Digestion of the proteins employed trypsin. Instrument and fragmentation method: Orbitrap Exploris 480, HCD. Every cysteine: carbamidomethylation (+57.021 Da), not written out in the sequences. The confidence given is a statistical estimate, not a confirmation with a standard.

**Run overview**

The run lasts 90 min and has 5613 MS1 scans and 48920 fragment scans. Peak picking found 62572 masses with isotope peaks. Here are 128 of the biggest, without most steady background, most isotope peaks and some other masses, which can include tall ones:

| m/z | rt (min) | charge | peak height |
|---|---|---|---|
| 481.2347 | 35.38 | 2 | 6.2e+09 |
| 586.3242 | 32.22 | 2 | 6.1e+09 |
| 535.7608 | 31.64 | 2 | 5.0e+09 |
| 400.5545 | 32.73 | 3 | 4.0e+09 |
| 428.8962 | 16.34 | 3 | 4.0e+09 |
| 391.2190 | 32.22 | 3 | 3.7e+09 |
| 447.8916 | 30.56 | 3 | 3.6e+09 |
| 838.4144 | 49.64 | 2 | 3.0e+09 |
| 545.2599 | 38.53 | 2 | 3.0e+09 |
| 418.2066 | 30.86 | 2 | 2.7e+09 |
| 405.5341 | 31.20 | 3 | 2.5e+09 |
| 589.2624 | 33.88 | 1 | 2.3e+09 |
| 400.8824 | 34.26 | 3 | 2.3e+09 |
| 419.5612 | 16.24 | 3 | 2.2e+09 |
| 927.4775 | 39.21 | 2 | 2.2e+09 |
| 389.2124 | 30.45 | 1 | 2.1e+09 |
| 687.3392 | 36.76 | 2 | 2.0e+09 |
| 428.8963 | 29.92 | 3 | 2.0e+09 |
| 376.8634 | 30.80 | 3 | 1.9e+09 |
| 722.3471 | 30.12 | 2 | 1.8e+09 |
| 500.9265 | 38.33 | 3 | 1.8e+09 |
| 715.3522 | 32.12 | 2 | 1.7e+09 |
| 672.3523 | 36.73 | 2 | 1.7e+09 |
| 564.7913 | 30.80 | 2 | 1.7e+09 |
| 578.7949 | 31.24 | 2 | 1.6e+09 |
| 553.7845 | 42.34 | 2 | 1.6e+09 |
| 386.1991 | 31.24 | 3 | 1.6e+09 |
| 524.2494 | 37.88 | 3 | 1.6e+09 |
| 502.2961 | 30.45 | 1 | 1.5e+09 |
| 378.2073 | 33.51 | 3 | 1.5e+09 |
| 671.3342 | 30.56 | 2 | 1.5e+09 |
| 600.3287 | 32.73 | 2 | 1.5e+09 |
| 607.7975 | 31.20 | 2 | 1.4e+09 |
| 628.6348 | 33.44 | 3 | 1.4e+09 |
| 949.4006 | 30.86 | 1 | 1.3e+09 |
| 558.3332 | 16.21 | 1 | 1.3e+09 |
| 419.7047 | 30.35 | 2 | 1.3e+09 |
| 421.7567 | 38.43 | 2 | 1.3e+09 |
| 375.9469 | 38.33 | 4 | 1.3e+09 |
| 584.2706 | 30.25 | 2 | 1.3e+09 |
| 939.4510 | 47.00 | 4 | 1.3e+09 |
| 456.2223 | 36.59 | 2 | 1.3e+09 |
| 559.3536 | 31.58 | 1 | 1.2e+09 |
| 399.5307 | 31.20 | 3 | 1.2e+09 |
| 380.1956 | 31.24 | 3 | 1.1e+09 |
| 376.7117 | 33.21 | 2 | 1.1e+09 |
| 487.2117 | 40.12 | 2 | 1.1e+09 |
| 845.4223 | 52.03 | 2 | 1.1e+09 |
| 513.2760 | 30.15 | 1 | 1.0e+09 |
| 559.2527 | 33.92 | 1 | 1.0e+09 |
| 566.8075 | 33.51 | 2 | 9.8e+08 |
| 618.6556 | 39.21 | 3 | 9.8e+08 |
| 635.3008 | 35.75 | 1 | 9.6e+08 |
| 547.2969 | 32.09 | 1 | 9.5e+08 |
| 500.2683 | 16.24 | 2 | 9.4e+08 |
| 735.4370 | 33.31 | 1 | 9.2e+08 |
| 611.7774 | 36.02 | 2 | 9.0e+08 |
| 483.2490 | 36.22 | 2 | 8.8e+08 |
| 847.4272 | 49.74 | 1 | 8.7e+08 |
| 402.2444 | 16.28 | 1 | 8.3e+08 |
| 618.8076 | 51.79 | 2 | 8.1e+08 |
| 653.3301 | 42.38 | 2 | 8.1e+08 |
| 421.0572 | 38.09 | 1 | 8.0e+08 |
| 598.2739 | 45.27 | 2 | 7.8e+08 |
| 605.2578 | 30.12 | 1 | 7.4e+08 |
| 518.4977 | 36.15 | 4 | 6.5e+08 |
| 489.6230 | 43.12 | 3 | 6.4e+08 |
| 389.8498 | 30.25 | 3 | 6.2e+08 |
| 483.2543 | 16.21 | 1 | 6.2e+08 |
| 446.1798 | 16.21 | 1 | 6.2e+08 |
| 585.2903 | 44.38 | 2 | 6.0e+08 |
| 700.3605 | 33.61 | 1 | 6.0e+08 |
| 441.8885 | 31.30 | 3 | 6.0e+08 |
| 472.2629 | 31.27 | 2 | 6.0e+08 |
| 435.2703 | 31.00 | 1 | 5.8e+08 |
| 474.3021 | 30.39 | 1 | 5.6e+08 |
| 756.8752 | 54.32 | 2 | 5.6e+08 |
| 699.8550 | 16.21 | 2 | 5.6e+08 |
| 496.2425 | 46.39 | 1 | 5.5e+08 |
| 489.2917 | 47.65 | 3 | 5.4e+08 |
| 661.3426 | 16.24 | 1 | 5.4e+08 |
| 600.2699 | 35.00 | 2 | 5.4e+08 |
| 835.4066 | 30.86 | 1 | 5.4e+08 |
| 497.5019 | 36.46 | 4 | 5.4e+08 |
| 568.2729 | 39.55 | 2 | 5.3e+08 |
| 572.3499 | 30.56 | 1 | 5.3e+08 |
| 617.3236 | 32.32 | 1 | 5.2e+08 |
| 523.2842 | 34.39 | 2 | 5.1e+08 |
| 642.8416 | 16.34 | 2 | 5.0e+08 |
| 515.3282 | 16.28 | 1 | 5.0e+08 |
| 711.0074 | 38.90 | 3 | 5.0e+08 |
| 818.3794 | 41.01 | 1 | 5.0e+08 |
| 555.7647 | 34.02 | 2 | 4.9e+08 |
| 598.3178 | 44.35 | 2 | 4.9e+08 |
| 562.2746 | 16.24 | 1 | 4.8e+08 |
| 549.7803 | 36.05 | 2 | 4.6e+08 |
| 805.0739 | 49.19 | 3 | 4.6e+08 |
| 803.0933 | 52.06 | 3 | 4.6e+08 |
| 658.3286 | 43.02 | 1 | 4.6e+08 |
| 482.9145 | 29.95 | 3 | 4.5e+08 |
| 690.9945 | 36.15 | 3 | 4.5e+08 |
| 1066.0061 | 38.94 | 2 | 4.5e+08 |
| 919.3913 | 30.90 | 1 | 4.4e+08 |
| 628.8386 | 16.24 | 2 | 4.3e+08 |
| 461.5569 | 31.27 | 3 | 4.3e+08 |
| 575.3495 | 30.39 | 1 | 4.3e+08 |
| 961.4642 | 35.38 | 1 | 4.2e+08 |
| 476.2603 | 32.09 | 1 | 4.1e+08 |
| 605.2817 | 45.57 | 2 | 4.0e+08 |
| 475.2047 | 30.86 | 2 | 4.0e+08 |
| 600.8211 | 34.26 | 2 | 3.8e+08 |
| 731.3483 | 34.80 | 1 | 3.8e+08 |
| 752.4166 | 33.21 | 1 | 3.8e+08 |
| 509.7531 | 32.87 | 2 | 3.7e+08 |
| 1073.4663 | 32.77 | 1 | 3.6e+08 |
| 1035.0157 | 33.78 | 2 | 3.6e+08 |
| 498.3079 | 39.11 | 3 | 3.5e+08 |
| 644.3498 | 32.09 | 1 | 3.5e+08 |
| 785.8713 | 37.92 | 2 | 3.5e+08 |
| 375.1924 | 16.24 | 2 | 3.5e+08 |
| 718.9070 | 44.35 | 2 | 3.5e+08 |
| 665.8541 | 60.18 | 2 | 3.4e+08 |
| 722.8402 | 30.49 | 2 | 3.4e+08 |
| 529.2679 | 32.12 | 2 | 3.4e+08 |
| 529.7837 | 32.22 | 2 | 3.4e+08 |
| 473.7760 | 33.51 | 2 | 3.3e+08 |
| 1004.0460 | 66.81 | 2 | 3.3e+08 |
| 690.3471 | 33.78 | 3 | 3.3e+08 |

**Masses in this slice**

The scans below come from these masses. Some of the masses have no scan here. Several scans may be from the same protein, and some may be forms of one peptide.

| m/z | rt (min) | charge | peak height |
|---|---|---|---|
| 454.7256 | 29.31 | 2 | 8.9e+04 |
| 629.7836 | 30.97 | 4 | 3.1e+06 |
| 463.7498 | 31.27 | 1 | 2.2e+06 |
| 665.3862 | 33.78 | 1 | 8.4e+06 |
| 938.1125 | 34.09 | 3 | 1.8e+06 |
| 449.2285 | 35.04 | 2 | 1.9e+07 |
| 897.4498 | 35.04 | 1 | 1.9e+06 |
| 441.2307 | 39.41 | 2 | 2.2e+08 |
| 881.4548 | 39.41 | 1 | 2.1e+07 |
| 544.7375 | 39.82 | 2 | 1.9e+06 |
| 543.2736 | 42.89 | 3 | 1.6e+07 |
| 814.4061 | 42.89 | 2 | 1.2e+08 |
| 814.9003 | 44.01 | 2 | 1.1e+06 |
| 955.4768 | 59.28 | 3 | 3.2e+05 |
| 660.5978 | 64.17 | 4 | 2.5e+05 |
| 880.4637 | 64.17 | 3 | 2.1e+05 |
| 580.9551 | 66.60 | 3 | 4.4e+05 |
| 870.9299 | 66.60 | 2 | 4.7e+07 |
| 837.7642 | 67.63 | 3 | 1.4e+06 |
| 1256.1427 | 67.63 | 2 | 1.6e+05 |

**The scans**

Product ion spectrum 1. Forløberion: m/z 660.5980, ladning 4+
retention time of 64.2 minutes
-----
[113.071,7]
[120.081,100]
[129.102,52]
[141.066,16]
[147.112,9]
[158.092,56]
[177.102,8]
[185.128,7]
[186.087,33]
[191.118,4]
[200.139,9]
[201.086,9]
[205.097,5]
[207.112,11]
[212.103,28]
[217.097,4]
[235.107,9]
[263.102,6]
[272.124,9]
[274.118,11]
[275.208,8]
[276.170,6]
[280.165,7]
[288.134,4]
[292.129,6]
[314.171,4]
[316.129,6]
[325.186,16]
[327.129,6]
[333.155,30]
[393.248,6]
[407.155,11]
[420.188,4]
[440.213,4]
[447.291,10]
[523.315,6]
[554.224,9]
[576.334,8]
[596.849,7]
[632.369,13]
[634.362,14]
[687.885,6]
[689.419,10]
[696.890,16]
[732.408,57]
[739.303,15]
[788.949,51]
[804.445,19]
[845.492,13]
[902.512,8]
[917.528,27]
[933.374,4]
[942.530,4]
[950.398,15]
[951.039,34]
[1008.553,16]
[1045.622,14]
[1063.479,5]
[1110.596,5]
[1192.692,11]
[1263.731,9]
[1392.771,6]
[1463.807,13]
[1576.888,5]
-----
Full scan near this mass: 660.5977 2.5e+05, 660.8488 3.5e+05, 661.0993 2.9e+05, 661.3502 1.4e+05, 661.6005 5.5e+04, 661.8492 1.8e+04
Candidate: NAFSGFDPNIIAEAFKIDIETAKK [near certain, 99%]
Annotation:
m/z 120.081: immonium F
m/z 732.408: y13²⁺
m/z 158.092: a2
m/z 129.102: y1-H2O
m/z 788.949: y14²⁺
m/z 951.039: y17²⁺
m/z 186.087: b2
m/z 333.155: b3
m/z 212.103: internal PN
m/z 917.528: y8
m/z 804.445: y7
m/z 1008.553: y18²⁺
m/z 696.890: y12²⁺
m/z 325.186: internal PNI
m/z 739.303: b7
m/z 950.398: b9
m/z 634.362: y17³⁺
m/z 1045.622: y9
m/z 632.369: y11²⁺
m/z 845.492: y15²⁺
m/z 1463.807: y13
m/z 274.118: internal FSG-H2O
m/z 207.112: internal FS-CO
m/z 407.155: internal SGFD
m/z 1192.692: y10
m/z 689.419: y6
m/z 447.291: y4
m/z 235.107: internal FS
m/z 1263.731: y11
m/z 147.112: y1
m/z 201.086: internal AE
m/z 272.124: internal AEA
m/z 200.139: internal AK
m/z 177.102: internal GF-CO
m/z 275.208: y2
m/z 902.512: y16²⁺
m/z 576.334: y5
m/z 185.128: internal IA
m/z 596.849: y10²⁺
m/z 327.129: internal DPN
m/z 263.102: internal FD
m/z 292.129: internal FSG
m/z 523.315: y9²⁺
m/z 316.129: b3-NH3
m/z 1392.771: y12
m/z 687.885: y12-H2O²⁺
m/z 276.170: internal FK
m/z 1576.888: y14
m/z 1063.479: b10
m/z 1110.596: y20²⁺
m/z 205.097: internal GF
m/z 420.188: b4
m/z 440.213: internal DPNI
m/z 217.097: internal FS-H2O
m/z 314.171: internal IAE
m/z 933.374: b9-NH3
m/z 942.530: y17-NH3²⁺

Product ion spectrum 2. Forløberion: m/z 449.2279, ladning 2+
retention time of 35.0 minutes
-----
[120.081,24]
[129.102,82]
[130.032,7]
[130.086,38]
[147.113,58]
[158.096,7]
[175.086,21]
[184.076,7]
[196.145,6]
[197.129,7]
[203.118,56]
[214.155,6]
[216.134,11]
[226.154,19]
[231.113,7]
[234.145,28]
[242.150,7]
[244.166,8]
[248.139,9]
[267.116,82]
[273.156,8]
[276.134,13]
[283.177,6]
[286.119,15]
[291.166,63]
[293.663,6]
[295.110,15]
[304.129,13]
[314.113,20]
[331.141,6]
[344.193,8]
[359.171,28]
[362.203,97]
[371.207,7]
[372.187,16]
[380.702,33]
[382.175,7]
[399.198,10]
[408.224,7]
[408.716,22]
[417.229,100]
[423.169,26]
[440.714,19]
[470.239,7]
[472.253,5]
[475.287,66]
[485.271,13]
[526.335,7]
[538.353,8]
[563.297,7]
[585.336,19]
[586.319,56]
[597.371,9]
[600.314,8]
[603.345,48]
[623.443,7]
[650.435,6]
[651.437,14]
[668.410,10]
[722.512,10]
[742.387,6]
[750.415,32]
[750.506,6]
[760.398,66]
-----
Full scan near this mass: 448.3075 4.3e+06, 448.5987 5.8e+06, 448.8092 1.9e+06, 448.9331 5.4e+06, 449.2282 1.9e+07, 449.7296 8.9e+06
Candidate: M(ox)FQIAGSK [near certain, 99%]
Annotation:
m/z 417.229: prec-CH4SO²⁺
m/z 362.203: y4
m/z 267.116: a2
m/z 129.102: y1-H2O
m/z 475.287: y5
m/z 291.166: y3
m/z 147.113: y1
m/z 586.319: y6-NH3
m/z 603.345: y6
m/z 130.086: y1-NH3
m/z 750.415: y7
m/z 359.171: b3-CH4SO
m/z 234.145: y2
m/z 423.169: b3
m/z 120.081: immonium F
m/z 585.336: y6-H2O
m/z 440.714: prec-NH3²⁺
m/z 295.110: b2
m/z 276.134: internal FQ
m/z 216.134: y2-H2O
m/z 248.139: internal FQ-CO
m/z 600.314: b6-CH4SO
m/z 344.193: y4-H2O
m/z 273.156: y3-H2O
m/z 231.113: b2-CH4SO
m/z 242.150: internal QI
m/z 214.155: internal QI-CO
m/z 293.663: y6-NH3²⁺
m/z 472.253: b4-CH4SO
Probable second peptide in the scan: KTWFIAAGPKPK/3 at m/z 448.60, with y2 244.166, y5 526.335, b4 563.297, y6 597.371, y7 668.410

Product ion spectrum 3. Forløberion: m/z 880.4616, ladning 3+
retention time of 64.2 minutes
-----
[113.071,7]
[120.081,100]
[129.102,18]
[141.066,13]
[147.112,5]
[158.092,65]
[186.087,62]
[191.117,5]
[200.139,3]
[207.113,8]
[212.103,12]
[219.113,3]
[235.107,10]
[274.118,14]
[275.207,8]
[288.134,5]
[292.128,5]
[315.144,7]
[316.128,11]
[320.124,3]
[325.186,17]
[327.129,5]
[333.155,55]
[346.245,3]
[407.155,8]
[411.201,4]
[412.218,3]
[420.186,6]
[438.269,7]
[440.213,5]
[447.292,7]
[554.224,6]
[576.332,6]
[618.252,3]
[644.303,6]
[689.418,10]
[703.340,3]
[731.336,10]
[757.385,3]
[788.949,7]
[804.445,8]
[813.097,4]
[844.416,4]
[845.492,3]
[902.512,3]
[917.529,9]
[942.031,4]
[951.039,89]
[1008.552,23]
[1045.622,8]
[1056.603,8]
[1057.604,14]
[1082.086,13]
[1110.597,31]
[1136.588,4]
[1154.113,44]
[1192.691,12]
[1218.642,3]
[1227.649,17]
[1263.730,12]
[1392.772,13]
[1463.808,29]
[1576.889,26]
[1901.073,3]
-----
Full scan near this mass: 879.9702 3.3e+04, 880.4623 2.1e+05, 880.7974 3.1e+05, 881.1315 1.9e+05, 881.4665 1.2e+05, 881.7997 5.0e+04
Same neutral mass as scan 1, in a different charge state and at about the same time. The peaks in common include scan 1's y13, y14, y14²⁺, y15²⁺, y16²⁺, y17²⁺, y18²⁺ and y20²⁺.
Candidate: NAFSGFDPNIIAEAFKIDIETAKK [near certain, 99%]
Annotation:
m/z 120.081: immonium F
m/z 951.039: y17²⁺
m/z 158.092: a2
m/z 186.087: b2
m/z 333.155: b3
m/z 1154.113: y21²⁺
m/z 1110.597: y20²⁺
m/z 1463.808: y13
m/z 1576.889: y14
m/z 1008.552: y18²⁺
m/z 129.102: y1-H2O
m/z 1227.649: y22²⁺
m/z 325.186: internal PNI
m/z 274.118: internal FSG-H2O
m/z 1392.772: y12
m/z 1082.086: y19²⁺
m/z 1263.730: y11
m/z 1192.691: y10
m/z 212.103: internal PN
m/z 316.128: b3-NH3
m/z 235.107: internal FS
m/z 689.418: y6
m/z 917.529: y8
m/z 207.113: internal FS-CO
m/z 804.445: y7
m/z 1045.622: y9
m/z 407.155: internal SGFD
m/z 275.207: y2
m/z 788.949: y14²⁺
m/z 315.144: b3-H2O
m/z 447.292: y4
m/z 438.269: internal PNII
m/z 420.186: b4
m/z 576.332: y5
m/z 191.117: internal AF-CO
m/z 327.129: internal DPN
m/z 440.213: internal DPNI
m/z 147.112: y1
m/z 292.128: internal FSG
m/z 942.031: y17-H2O²⁺
m/z 200.139: internal AK
m/z 1901.073: y17
m/z 320.124: internal GFD
m/z 346.245: y3
m/z 845.492: y15²⁺
m/z 1218.642: y22-H2O²⁺
m/z 902.512: y16²⁺
m/z 219.113: internal AF

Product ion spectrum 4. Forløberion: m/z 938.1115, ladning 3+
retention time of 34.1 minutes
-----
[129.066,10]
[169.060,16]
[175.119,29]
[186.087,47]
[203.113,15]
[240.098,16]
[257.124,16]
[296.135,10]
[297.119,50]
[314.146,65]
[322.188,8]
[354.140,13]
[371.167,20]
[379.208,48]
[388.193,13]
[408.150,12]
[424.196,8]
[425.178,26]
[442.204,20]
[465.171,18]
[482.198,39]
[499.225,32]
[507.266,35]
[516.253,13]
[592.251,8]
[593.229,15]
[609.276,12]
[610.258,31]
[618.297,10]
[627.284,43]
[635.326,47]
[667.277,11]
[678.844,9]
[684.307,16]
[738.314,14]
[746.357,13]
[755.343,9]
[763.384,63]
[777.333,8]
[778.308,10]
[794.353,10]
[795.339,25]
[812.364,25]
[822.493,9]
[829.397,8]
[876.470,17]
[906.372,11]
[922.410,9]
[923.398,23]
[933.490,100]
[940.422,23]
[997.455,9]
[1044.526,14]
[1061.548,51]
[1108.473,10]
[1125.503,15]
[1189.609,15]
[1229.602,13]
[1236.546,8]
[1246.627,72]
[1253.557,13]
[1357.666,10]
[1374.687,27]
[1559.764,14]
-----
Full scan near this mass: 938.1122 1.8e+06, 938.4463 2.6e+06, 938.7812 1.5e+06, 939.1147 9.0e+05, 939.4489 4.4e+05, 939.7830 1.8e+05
Candidate: none found

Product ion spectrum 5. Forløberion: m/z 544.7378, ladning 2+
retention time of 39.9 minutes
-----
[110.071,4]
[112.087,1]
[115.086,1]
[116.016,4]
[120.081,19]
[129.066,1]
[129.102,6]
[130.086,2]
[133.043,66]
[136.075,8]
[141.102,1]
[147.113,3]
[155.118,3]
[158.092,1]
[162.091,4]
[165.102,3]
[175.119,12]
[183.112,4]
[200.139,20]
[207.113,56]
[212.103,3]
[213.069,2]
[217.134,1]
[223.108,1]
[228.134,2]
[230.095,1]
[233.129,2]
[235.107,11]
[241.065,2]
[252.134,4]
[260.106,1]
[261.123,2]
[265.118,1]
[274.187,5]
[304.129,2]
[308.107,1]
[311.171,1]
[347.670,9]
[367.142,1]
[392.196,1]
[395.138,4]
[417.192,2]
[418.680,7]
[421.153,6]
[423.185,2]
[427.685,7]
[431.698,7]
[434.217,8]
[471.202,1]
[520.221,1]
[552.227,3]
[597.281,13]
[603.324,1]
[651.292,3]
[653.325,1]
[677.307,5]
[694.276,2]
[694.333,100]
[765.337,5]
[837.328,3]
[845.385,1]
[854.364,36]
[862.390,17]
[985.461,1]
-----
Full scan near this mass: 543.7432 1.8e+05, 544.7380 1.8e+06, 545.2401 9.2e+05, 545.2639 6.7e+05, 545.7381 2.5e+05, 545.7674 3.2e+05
Candidate: SFCPYCVR [near certain, 99%]
Annotation:
m/z 694.333: y5
m/z 133.043: immonium C(cam)
m/z 207.113: a2
m/z 854.364: y6
m/z 120.081: immonium F
m/z 597.281: y4
m/z 175.119: y1
m/z 235.107: b2
m/z 347.670: y5²⁺
m/z 434.217: y3
m/z 136.075: immonium Y
m/z 427.685: y6²⁺
m/z 421.153: internal CPY
m/z 274.187: y2
m/z 677.307: y5-NH3
m/z 395.138: b3
m/z 417.192: y3-NH3
m/z 233.129: internal PY-CO
m/z 261.123: internal PY
m/z 158.092: y1-NH3
m/z 367.142: a3
m/z 308.107: internal FC
m/z 520.221: internal PYCV
m/z 260.106: internal CV
m/z 112.087: immonium R-NH3
Probable second peptide in the scan: NLPNVCNMK/2 at m/z 545.26, with y1 147.113, b2 228.134, y3 392.196, y4 552.227, y5 651.292, y6 765.337, y7 862.390

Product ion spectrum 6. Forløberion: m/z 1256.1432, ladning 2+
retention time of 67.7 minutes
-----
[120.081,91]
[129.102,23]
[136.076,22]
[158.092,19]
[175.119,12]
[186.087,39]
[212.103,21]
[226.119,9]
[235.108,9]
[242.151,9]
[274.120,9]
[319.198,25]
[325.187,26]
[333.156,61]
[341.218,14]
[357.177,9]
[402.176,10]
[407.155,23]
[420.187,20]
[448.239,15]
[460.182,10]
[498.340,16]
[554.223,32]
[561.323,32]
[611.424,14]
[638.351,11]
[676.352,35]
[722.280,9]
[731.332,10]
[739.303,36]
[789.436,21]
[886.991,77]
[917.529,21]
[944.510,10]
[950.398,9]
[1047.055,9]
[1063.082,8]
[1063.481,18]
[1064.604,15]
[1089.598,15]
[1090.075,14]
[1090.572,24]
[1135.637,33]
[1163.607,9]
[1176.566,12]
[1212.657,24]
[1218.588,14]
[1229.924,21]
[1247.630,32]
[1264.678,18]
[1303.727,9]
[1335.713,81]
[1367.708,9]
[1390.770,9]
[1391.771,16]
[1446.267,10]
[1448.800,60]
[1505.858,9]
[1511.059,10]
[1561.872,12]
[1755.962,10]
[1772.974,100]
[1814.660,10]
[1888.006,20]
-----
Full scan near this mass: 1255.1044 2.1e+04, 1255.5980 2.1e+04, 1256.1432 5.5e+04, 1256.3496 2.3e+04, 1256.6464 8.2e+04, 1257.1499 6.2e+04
Against scan 1, the neutral mass is about 128.09 Da lighter. Shared peaks include that scan's b2, b3, b4, b7, b9 and b10. Moved by the same mass: scan 1's y4 to 319.198 (y3 here), y5 to 448.239 (y4 here), y6 to 561.323 (y5 here), y7 to 676.352 (y6 here), y8 to 789.436 (y7 here).
Candidate: NAFSGFDPNIIAEAFKIDIETAK [near certain, 99%]
Annotation:
m/z 1772.974: y16
m/z 120.081: immonium F
m/z 1335.713: y12
m/z 886.991: y16²⁺
m/z 333.156: b3
m/z 1448.800: y13
m/z 186.087: b2
m/z 739.303: b7
m/z 676.352: y6
m/z 1135.637: y10
m/z 561.323: y5
m/z 325.187: internal PNI
m/z 319.198: y3
m/z 1090.572: y20²⁺+i
m/z 129.102: y1-H2O
m/z 407.155: internal SGFD
m/z 212.103: internal PN
m/z 789.436: y7
m/z 917.529: y8
m/z 1888.006: y17
m/z 420.187: b4
m/z 158.092: a2
m/z 1264.678: y11
m/z 1063.481: b10
m/z 1064.604: y9
m/z 448.239: y4
m/z 1090.075: y20²⁺
m/z 341.218: internal NII
m/z 1561.872: y14
m/z 1176.566: b11
m/z 638.351: internal PNIIAE
m/z 1755.962: y16-NH3
m/z 402.176: b4-H2O
m/z 944.510: y17²⁺
m/z 460.182: b5-NH3
m/z 1163.607: y21²⁺
m/z 950.398: b9
m/z 235.108: internal FS
m/z 722.280: b7-NH3

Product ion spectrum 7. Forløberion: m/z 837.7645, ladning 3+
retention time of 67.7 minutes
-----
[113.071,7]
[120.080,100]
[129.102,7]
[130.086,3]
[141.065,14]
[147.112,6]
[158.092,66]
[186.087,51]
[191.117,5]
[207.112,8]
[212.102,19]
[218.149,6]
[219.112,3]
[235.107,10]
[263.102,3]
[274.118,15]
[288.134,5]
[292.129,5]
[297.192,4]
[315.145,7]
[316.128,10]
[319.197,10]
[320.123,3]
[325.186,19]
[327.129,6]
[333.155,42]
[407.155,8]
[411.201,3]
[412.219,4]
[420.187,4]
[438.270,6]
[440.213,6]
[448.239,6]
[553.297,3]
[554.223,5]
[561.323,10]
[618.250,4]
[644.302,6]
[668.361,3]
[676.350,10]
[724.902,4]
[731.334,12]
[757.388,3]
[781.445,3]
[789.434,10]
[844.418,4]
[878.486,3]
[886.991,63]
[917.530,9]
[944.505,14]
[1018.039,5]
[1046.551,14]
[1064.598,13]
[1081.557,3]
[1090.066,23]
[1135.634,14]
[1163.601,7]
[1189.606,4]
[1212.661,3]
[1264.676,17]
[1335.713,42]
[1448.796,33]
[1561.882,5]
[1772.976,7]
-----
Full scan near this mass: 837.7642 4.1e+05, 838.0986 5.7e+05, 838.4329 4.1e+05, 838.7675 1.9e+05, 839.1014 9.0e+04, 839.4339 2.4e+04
Same neutral mass as scan 6, at another charge and at about the same time. Recurring here: that scan's y12, y13, y14, y16, y16²⁺, y17²⁺, y20²⁺ and y21²⁺.
Candidate: NAFSGFDPNIIAEAFKIDIETAK [near certain, 99%]
Annotation:
m/z 120.080: immonium F
m/z 158.092: a2
m/z 886.991: y16²⁺
m/z 186.087: b2
m/z 1335.713: y12
m/z 333.155: b3
m/z 1448.796: y13
m/z 1090.066: y20²⁺
m/z 325.186: internal PNI
m/z 212.102: internal PN
m/z 1264.676: y11
m/z 274.118: internal FSG-H2O
m/z 944.505: y17²⁺
m/z 1135.634: y10
m/z 1046.551: y19²⁺
m/z 1064.598: y9
m/z 789.434: y7
m/z 676.350: y6
m/z 316.128: b3-NH3
m/z 561.323: y5
m/z 319.197: y3
m/z 235.107: internal FS
m/z 917.530: y8
m/z 207.112: internal FS-CO
m/z 407.155: internal SGFD
m/z 1163.601: y21²⁺
m/z 315.145: b3-H2O
m/z 129.102: y1-H2O
m/z 1772.976: y16
m/z 440.213: internal DPNI
m/z 147.112: y1
m/z 448.239: y4
m/z 438.270: internal PNII
m/z 327.129: internal DPN
m/z 218.149: y2
m/z 292.129: internal FSG
m/z 1018.039: y18²⁺
m/z 1561.882: y14
m/z 191.117: internal AF-CO
m/z 724.902: y13²⁺
m/z 420.187: b4
m/z 320.123: internal GFD
m/z 781.445: y14²⁺
m/z 878.486: y16-NH3²⁺
m/z 219.112: internal AF
m/z 263.102: internal FD
m/z 1081.557: y20-NH3²⁺
m/z 668.361: y12²⁺
m/z 130.086: y1-NH3

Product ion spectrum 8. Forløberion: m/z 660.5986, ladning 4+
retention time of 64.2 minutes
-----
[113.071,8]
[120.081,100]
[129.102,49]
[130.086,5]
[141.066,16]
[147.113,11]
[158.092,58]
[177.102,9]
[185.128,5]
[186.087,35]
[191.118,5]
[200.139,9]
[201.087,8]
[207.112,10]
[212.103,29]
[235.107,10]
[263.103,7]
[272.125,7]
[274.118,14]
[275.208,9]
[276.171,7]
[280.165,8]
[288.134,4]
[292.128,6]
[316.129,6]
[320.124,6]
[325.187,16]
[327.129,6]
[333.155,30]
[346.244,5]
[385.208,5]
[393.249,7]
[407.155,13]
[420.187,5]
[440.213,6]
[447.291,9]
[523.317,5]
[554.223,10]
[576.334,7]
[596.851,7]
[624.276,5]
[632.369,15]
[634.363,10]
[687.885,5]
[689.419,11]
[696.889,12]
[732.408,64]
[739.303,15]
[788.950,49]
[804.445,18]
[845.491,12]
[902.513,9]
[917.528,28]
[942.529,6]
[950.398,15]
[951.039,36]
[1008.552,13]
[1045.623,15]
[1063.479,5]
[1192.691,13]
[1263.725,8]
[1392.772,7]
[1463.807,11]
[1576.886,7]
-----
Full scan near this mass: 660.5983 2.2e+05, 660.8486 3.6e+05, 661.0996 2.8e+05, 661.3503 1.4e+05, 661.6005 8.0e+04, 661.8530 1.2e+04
The same neutral mass as scan 3, in a different charge state and at about the same time. Recurring here: that scan's y12, y13, y14, y14²⁺, y15²⁺, y16²⁺, y17²⁺ and y18²⁺.
Candidate: NAFSGFDPNIIAEAFKIDIETAKK [near certain, 99%]
Annotation:
m/z 120.081: immonium F
m/z 732.408: y13²⁺
m/z 158.092: a2
m/z 788.950: y14²⁺
m/z 129.102: y1-H2O
m/z 951.039: y17²⁺
m/z 186.087: b2
m/z 333.155: b3
m/z 212.103: internal PN
m/z 917.528: y8
m/z 804.445: y7
m/z 325.187: internal PNI
m/z 632.369: y11²⁺
m/z 1045.623: y9
m/z 950.398: b9
m/z 739.303: b7
m/z 274.118: internal FSG-H2O
m/z 1192.691: y10
m/z 407.155: internal SGFD
m/z 1008.552: y18²⁺
m/z 696.889: y12²⁺
m/z 845.491: y15²⁺
m/z 1463.807: y13
m/z 147.113: y1
m/z 689.419: y6
m/z 207.112: internal FS-CO
m/z 634.363: y17³⁺
m/z 235.107: internal FS
m/z 902.513: y16²⁺
m/z 200.139: internal AK
m/z 275.208: y2
m/z 447.291: y4
m/z 201.087: internal AE
m/z 1263.725: y11
m/z 1576.886: y14
m/z 596.851: y10²⁺
m/z 276.171: internal FK
m/z 1392.772: y12
m/z 576.334: y5
m/z 272.125: internal AEA
m/z 263.103: internal FD
m/z 292.128: internal FSG
m/z 316.129: b3-NH3
m/z 327.129: internal DPN
m/z 440.213: internal DPNI
m/z 942.529: y17-NH3²⁺
m/z 320.124: internal GFD
m/z 185.128: internal IA
m/z 1063.479: b10
m/z 130.086: y1-NH3
m/z 523.317: y9²⁺
m/z 420.187: b4
m/z 687.885: y12-H2O²⁺
m/z 385.208: internal IAEA
m/z 624.276: b6
m/z 346.244: y3

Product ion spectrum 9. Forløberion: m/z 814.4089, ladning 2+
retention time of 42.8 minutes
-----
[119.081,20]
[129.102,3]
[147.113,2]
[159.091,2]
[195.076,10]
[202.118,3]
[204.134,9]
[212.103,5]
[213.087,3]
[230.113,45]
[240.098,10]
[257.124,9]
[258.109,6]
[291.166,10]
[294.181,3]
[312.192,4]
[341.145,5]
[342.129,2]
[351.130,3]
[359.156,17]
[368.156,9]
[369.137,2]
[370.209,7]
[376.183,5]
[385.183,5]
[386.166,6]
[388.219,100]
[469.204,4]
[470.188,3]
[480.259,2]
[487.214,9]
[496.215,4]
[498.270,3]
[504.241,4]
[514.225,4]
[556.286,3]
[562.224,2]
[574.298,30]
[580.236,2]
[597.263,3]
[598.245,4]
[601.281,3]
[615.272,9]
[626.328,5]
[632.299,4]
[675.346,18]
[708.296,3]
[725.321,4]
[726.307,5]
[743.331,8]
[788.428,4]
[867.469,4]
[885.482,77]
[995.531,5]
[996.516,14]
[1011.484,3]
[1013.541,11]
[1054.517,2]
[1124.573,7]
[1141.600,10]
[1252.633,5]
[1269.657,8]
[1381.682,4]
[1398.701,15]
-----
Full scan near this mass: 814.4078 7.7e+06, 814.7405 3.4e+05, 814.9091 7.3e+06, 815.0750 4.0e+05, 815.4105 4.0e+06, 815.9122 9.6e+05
Candidate: TQEQQQPLTWPSGK [near certain, 99%]
Annotation:
m/z 388.219: y4
m/z 885.482: y8
m/z 230.113: b2
m/z 574.298: y5
m/z 675.346: y6
m/z 359.156: b3
m/z 1398.701: y12
m/z 996.516: y9-NH3
m/z 1013.541: y9
m/z 240.098: internal QE-H2O
m/z 291.166: y3
m/z 1141.600: y10
m/z 368.156: internal QEQ-H2O
m/z 204.134: y2
m/z 257.124: internal QQ
m/z 487.214: b4
m/z 615.272: b5
m/z 743.331: b6
m/z 1269.657: y11
m/z 1124.573: y10-NH3
m/z 370.209: y4-H2O
m/z 258.109: internal QE
m/z 386.166: internal QEQ
m/z 995.531: y9-H2O
m/z 1252.633: y11-NH3
m/z 212.103: b2-H2O
m/z 385.183: internal QQQ
m/z 726.307: b6-NH3
m/z 341.145: b3-H2O
m/z 626.328: y11-H2O²⁺
m/z 312.192: internal PLT
m/z 514.225: internal QEQQ
m/z 788.428: y7
m/z 469.204: b4-H2O
m/z 725.321: b6-H2O
m/z 598.245: b5-NH3
m/z 1381.682: y12-NH3
m/z 867.469: y8-H2O
m/z 202.118: a2
m/z 597.263: b5-H2O
m/z 470.188: b4-NH3
m/z 213.087: b2-NH3
m/z 556.286: y5-H2O
m/z 498.270: y9-H2O²⁺
m/z 294.181: internal PLT-H2O
m/z 129.102: y1-H2O
m/z 1054.517: b9
m/z 147.113: y1
m/z 342.129: b3-NH3
m/z 159.091: immonium W

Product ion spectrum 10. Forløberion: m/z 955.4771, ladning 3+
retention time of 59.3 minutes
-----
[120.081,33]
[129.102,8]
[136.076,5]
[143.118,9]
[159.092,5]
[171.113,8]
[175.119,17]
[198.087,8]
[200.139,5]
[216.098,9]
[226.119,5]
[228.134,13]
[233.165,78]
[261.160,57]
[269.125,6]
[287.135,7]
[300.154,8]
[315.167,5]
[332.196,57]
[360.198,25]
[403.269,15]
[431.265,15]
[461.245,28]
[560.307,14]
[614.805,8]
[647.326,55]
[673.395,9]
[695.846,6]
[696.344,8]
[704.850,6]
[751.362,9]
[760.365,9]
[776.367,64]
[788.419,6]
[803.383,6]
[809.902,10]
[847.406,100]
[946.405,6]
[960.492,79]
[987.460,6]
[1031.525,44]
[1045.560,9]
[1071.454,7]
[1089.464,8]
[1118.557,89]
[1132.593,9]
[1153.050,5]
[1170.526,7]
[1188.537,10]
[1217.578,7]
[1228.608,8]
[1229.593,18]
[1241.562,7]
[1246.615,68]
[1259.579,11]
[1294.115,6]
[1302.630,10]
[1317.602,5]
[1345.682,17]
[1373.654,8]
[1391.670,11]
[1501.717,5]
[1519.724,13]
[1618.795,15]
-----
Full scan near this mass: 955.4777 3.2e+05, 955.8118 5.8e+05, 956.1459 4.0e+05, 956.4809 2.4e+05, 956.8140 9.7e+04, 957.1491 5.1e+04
Candidate: FIAVELDKESDGSQVQSALAEWTGQR [near certain, 99%]
Annotation:
m/z 847.406: y7
m/z 1118.557: y10
m/z 960.492: y8
m/z 233.165: a2
m/z 1246.615: y11
m/z 776.367: y6
m/z 332.196: b3
m/z 261.160: b2
m/z 647.326: y5
m/z 1031.525: y9
m/z 120.081: immonium F
m/z 461.245: y4
m/z 360.198: y3
m/z 1229.593: b11-H2O
m/z 1345.682: y12
m/z 175.119: y1
m/z 1618.795: b15
m/z 431.265: b4
m/z 403.269: a4
m/z 560.307: b5
m/z 228.134: internal QV
m/z 1519.724: b14
m/z 1391.670: b13
m/z 809.902: b15²⁺
m/z 1302.630: y24²⁺
m/z 1045.560: b9
m/z 216.098: internal SQ
m/z 760.365: b14²⁺
m/z 143.118: internal AV-CO
m/z 751.362: b14-H2O²⁺
m/z 673.395: b6
m/z 1132.593: b10
m/z 198.087: internal SQ-H2O
m/z 171.113: internal AV
m/z 614.805: y11-H2O²⁺
m/z 696.344: b13²⁺
m/z 300.154: internal AVE
m/z 1228.608: y11-H2O
m/z 1373.654: b13-H2O
m/z 1217.578: y22²⁺
m/z 287.135: internal QSA
m/z 788.419: b7
m/z 1294.115: y24-NH3²⁺
m/z 269.125: internal QSA-H2O
m/z 1153.050: y21²⁺
m/z 200.139: internal QV-CO
m/z 1501.717: b14-H2O
m/z 159.092: immonium W
m/z 315.167: internal SQV

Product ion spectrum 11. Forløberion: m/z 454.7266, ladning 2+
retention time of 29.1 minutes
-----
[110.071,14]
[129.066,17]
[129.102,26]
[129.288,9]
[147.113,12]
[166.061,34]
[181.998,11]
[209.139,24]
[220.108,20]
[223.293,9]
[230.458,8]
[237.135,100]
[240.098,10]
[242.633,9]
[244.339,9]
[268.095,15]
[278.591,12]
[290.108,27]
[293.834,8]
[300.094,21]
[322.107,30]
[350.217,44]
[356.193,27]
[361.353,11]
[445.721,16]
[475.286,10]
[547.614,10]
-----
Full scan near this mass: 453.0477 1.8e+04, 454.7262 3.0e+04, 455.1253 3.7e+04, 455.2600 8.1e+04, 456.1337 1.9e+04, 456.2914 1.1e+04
Candidate: no confident match

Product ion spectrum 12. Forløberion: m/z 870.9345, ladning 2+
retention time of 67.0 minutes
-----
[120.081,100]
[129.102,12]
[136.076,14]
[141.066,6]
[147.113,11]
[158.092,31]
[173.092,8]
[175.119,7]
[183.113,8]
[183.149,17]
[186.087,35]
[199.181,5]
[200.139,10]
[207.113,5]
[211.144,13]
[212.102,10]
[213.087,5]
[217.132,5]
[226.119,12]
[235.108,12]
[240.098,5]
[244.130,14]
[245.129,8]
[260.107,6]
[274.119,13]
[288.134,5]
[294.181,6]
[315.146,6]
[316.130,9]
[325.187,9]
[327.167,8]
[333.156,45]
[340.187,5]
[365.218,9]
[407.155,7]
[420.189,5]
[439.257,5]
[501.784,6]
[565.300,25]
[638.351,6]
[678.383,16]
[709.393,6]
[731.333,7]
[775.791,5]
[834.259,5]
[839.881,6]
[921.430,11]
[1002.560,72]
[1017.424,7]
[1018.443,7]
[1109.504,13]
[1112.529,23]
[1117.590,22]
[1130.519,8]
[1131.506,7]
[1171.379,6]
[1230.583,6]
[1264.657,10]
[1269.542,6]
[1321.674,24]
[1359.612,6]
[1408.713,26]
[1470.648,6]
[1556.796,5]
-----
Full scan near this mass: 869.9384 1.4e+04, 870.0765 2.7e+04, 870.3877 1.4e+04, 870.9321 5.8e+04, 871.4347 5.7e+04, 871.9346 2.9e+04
Compared with scan 7, this peptide measures about 770.42 Da lighter. Shared peaks include scan 7's b2, b3, b4 and y1. Shifted by that mass: that scan's y9 to 294.181 (y2 here), y10 to 365.218 (y3 here), y12 to 565.300 (y5 here), y13 to 678.383 (y6 here), y16 to 1002.560 (y9 here).
Candidate: NAFSGFDPNIIAEAFK [near certain, 99%]
Annotation:
m/z 120.081: immonium F
m/z 1002.560: y9
m/z 333.156: b3
m/z 186.087: b2
m/z 158.092: a2
m/z 1408.713: y13
m/z 565.300: y5
m/z 1321.674: y12
m/z 1117.590: y10
m/z 678.383: y6
m/z 129.102: y1-H2O
m/z 235.108: internal FS
m/z 147.113: y1
m/z 212.102: internal PN
m/z 1264.657: y11
m/z 325.187: internal PNI
m/z 316.130: b3-NH3
m/z 365.218: y3
m/z 407.155: internal SGFD
m/z 501.784: y9²⁺
m/z 294.181: y2
m/z 1230.583: b12-NH3
m/z 315.146: b3-H2O
m/z 638.351: internal PNIIAE
m/z 1359.612: b13-NH3
m/z 207.113: internal FS-CO
m/z 420.189: b4
m/z 213.087: internal DP

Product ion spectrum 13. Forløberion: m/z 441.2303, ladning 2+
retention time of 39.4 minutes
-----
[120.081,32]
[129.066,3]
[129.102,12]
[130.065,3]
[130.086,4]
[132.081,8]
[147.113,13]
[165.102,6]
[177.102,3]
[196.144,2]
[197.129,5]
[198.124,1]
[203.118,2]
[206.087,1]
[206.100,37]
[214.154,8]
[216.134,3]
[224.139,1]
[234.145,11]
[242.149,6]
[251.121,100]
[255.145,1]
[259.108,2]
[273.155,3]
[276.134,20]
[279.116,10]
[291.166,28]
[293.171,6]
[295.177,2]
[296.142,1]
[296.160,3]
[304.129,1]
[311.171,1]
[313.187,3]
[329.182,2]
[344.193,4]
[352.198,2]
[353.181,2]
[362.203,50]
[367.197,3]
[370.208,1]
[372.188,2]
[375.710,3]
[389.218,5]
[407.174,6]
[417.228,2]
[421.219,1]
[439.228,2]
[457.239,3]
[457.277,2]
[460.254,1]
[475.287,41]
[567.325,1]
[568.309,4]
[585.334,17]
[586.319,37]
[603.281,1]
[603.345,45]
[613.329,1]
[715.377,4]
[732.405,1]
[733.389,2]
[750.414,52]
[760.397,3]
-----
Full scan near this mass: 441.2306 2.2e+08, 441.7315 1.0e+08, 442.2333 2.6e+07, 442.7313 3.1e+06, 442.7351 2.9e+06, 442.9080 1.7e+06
Against scan 2, the neutral mass is about 16.00 Da lighter. Shared peaks include scan 2's y1, y2, y3, y4, y5, y6 and y7. Moved by the same mass: scan 2's b2 to 279.116, b3 to 407.174.
Candidate: MFQIAGSK [near certain, 99%]
Annotation:
m/z 251.121: a2
m/z 750.414: y7
m/z 362.203: y4
m/z 603.345: y6
m/z 475.287: y5
m/z 586.319: y6-NH3
m/z 120.081: immonium F
m/z 291.166: y3
m/z 276.134: internal FQ
m/z 585.334: y6-H2O
m/z 147.113: y1
m/z 129.102: y1-H2O
m/z 234.145: y2
m/z 279.116: b2
m/z 214.154: internal QI-CO
m/z 242.149: internal QI
m/z 407.174: b3
m/z 293.171: y6-H2O²⁺
m/z 389.218: internal FQI
m/z 130.086: y1-NH3
m/z 344.193: y4-H2O
m/z 216.134: y2-H2O
m/z 367.197: y7-NH3²⁺
m/z 313.187: internal QIA
m/z 273.155: y3-H2O
m/z 129.066: internal AG
m/z 375.710: y7²⁺
m/z 733.389: y7-NH3
m/z 457.277: y5-H2O
m/z 329.182: internal IAGS
m/z 460.254: internal FQIA
m/z 732.405: y7-H2O
m/z 370.208: internal QIAG

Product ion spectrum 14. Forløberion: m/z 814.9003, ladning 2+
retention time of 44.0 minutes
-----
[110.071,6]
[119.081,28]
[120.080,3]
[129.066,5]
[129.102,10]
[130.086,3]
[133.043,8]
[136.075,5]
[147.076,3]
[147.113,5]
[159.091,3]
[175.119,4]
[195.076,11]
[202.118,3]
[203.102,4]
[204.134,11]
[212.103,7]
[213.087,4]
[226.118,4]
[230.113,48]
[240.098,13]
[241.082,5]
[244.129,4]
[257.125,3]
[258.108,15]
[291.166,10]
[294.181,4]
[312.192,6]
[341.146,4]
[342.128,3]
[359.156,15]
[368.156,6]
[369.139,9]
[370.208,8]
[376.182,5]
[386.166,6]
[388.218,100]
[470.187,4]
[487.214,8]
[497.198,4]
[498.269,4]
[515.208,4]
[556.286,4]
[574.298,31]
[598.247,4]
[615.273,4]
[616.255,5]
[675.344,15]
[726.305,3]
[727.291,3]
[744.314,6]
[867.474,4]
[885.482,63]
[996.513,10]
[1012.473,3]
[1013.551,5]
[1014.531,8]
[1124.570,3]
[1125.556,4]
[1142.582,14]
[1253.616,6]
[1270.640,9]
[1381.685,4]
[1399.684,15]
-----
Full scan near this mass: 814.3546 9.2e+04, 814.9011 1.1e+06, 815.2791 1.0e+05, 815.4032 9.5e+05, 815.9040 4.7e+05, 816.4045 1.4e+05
Relative to scan 9, the neutral mass is about 0.98 Da heavier. Recurring here: scan 9's b5, y1, y2, y3, y4, y5, y6 and y8. Shifted by that mass: that scan's b6 to 744.314, y9 to 1014.531, y10 to 1142.582, y11 to 1270.640, y12 to 1399.684.
Candidate: TQEQQQ(deam)PLTWPSGK [likely, 70%]; else TQEQQ(deam)QPLTWPSGK [long shot, 25%]
Too few site-determining ions to place the modification firmly.
Annotation (best match):
m/z 388.218: y4
m/z 885.482: y8
m/z 230.113: b2
m/z 574.298: y5
m/z 258.108: internal QE
m/z 1399.684: y12
m/z 675.344: y6
m/z 359.156: b3
m/z 1142.582: y10
m/z 240.098: internal QE-H2O
m/z 204.134: y2
m/z 129.102: y1-H2O
m/z 291.166: y3
m/z 996.513: y9-H2O
m/z 1270.640: y11
m/z 487.214: b4
m/z 1014.531: y9
m/z 370.208: y4-H2O
m/z 212.103: b2-H2O
m/z 386.166: internal QEQ
m/z 368.156: internal QEQ-H2O
m/z 744.314: b6
m/z 312.192: internal PLT
m/z 1253.616: y11-NH3
m/z 147.113: y1
m/z 470.187: b4-NH3
m/z 294.181: internal PLT-H2O
m/z 556.286: y5-H2O
m/z 867.474: y8-H2O
m/z 515.208: internal EQQQ(deam)
m/z 213.087: b2-NH3
m/z 615.273: b5
m/z 598.247: b5-NH3
m/z 1125.556: y10-NH3
m/z 1381.685: y12-H2O
m/z 341.146: b3-H2O
m/z 498.269: internal PLTW
m/z 727.291: b6-NH3
m/z 342.128: b3-NH3
m/z 159.091: immonium W
m/z 202.118: a2
m/z 1124.570: y10-H2O
m/z 130.086: y1-NH3
m/z 257.125: internal QQ
m/z 726.305: b6-H2O

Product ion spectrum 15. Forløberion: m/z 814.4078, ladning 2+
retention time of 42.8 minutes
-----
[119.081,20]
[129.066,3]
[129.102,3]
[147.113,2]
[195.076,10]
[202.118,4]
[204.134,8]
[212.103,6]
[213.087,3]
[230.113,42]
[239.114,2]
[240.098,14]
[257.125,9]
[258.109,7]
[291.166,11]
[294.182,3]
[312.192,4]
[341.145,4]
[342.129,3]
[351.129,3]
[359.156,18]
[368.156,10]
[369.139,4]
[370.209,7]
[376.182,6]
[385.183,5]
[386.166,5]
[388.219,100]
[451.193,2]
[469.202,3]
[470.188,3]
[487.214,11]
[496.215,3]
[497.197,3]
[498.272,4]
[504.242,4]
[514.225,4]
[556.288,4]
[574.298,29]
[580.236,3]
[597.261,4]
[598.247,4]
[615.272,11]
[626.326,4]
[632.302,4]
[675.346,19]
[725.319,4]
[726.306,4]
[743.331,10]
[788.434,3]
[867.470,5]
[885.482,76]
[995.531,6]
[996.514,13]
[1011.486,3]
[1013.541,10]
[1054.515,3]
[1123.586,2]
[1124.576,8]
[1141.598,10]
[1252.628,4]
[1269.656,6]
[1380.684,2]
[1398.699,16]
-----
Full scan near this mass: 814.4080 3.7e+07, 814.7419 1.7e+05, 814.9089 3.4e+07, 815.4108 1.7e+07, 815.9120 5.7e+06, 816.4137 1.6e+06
Same precursor as scan 9 and at about the same time. Shared peaks include scan 9's y5, y6, y7, y8, y9, y10, y11 and y12.
Candidate: TQEQQQPLTWPSGK [near certain, 99%]
Annotation:
m/z 388.219: y4
m/z 885.482: y8
m/z 230.113: b2
m/z 574.298: y5
m/z 675.346: y6
m/z 359.156: b3
m/z 1398.699: y12
m/z 240.098: internal QE-H2O
m/z 996.514: y9-NH3
m/z 615.272: b5
m/z 487.214: b4
m/z 291.166: y3
m/z 1013.541: y9
m/z 743.331: b6
m/z 1141.598: y10
m/z 368.156: internal QEQ-H2O
m/z 257.125: internal QQ
m/z 1124.576: y10-NH3
m/z 204.134: y2
m/z 258.109: internal QE
m/z 370.209: y4-H2O
m/z 1269.656: y11
m/z 995.531: y9-H2O
m/z 212.103: b2-H2O
m/z 386.166: internal QEQ
m/z 867.470: y8-H2O
m/z 385.183: internal QQQ
m/z 726.306: b6-NH3
m/z 341.145: b3-H2O
m/z 312.192: internal PLT
m/z 725.319: b6-H2O
m/z 1252.628: y11-NH3
m/z 514.225: internal QEQQ
m/z 597.261: b5-H2O
m/z 598.247: b5-NH3
m/z 626.326: y11-H2O²⁺
m/z 556.288: y5-H2O
m/z 202.118: a2
m/z 498.272: y9-H2O²⁺
m/z 788.434: y7
m/z 469.202: b4-H2O
m/z 342.129: b3-NH3
m/z 1054.515: b9
m/z 213.087: b2-NH3
m/z 470.188: b4-NH3
m/z 129.102: y1-H2O
m/z 294.182: internal PLT-H2O
m/z 1380.684: y12-H2O
m/z 1123.586: y10-H2O
m/z 147.113: y1

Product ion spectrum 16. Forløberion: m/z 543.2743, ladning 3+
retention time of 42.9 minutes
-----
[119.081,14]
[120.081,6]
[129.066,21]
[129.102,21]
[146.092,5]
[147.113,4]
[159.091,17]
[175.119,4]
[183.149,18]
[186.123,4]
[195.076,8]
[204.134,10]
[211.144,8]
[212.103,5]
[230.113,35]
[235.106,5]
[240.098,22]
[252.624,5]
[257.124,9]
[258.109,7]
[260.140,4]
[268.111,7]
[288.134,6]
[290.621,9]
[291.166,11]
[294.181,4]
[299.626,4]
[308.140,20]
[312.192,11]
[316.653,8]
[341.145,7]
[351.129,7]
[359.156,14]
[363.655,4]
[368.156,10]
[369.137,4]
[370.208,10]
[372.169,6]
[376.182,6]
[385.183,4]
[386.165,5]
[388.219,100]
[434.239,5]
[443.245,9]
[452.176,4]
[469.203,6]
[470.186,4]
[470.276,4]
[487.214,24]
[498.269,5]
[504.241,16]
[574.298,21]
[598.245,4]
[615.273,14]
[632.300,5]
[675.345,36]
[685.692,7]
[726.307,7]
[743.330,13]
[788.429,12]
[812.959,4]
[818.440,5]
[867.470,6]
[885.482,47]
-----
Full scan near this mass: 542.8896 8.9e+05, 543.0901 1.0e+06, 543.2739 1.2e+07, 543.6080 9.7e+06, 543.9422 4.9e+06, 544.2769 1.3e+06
The same neutral mass as scan 15, in a different charge state and at about the same time. The peaks in common include that scan's y1, y2, y3, y4, y5, y6, y7 and y8.
Candidate: TQEQQQPLTWPSGK [near certain, 99%]
Annotation:
m/z 388.219: y4
m/z 885.482: y8
m/z 675.345: y6
m/z 230.113: b2
m/z 487.214: b4
m/z 240.098: internal QE-H2O
m/z 574.298: y5
m/z 129.102: y1-H2O
m/z 183.149: internal PL-CO
m/z 159.091: immonium W
m/z 359.156: b3
m/z 615.273: b5
m/z 743.330: b6
m/z 788.429: y7
m/z 312.192: internal PLT
m/z 291.166: y3
m/z 368.156: internal QEQ-H2O
m/z 204.134: y2
m/z 370.208: y4-H2O
m/z 443.245: y8²⁺
m/z 257.124: internal QQ
m/z 211.144: internal PL
m/z 341.145: b3-H2O
m/z 258.109: internal QE
m/z 726.307: b6-NH3
m/z 469.203: b4-H2O
m/z 867.470: y8-H2O
m/z 288.134: internal TW
m/z 212.103: b2-H2O
m/z 434.239: y8-H2O²⁺
m/z 386.165: internal QEQ
m/z 498.269: y9-H2O²⁺
m/z 260.140: internal TW-CO
m/z 598.245: b5-NH3
m/z 294.181: internal PLT-H2O
m/z 470.186: b4-NH3
m/z 385.183: internal QQQ
m/z 186.123: y2-H2O
m/z 147.113: y1

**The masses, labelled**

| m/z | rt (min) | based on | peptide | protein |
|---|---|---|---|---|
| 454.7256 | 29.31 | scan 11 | not assigned | - |
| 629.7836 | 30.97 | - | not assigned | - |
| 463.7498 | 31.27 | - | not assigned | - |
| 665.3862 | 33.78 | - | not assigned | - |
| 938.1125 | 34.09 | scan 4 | not assigned | - |
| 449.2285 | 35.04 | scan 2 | M(ox)FQIAGSK | a variant or close relative of 11S globulin (A0A078FAN5) |
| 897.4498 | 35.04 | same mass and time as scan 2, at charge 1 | M(ox)FQIAGSK | a variant or close relative of 11S globulin (A0A078FAN5) |
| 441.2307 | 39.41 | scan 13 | MFQIAGSK | a variant or close relative of 11S globulin (A0A078FAN5) |
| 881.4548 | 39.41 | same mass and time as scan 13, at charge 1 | MFQIAGSK | a variant or close relative of 11S globulin (A0A078FAN5) |
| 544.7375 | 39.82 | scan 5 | SFCPYCVR | BnaC04g32420D protein (A0A078HHH4) |
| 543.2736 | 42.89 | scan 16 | TQEQQQPLTWPSGK | a variant or close relative of 11S globulin (A0A078FAN5) |
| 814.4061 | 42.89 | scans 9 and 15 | TQEQQQPLTWPSGK | a variant or close relative of 11S globulin (A0A078FAN5) |
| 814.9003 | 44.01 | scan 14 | TQEQQQ(deam)PLTWPSGK (site uncertain) | a variant or close relative of 11S globulin (A0A078FAN5) |
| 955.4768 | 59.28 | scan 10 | FIAVELDKESDGSQVQSALAEWTGQR | BnaC04g32420D protein (A0A078HHH4) |
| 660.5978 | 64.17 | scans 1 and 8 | NAFSGFDPNIIAEAFKIDIETAKK | a variant or close relative of 11S globulin (A0A078FAN5) |
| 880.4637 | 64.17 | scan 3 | NAFSGFDPNIIAEAFKIDIETAKK | a variant or close relative of 11S globulin (A0A078FAN5) |
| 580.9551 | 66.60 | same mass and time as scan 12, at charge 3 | NAFSGFDPNIIAEAFK | a variant or close relative of 11S globulin (A0A078FAN5) |
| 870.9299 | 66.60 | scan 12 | NAFSGFDPNIIAEAFK | a variant or close relative of 11S globulin (A0A078FAN5) |
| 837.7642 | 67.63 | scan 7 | NAFSGFDPNIIAEAFKIDIETAK | a variant or close relative of 11S globulin (A0A078FAN5) |
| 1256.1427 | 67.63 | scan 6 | NAFSGFDPNIIAEAFKIDIETAK | a variant or close relative of 11S globulin (A0A078FAN5) |

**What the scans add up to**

- Scans 1, 2, 3, 6, 7, 8, 9, 12, 13, 14, 15 and 16: 5 peptides of 11S globulin (BnaC08g43570D, A0A078FAN5) or of its close relatives.
- Scans 5 and 10: 2 peptides of BnaC04g32420D protein (BnaC04g32420D, A0A078HHH4). These scans cover residues 21-28 and 40-65 of its 111 residues.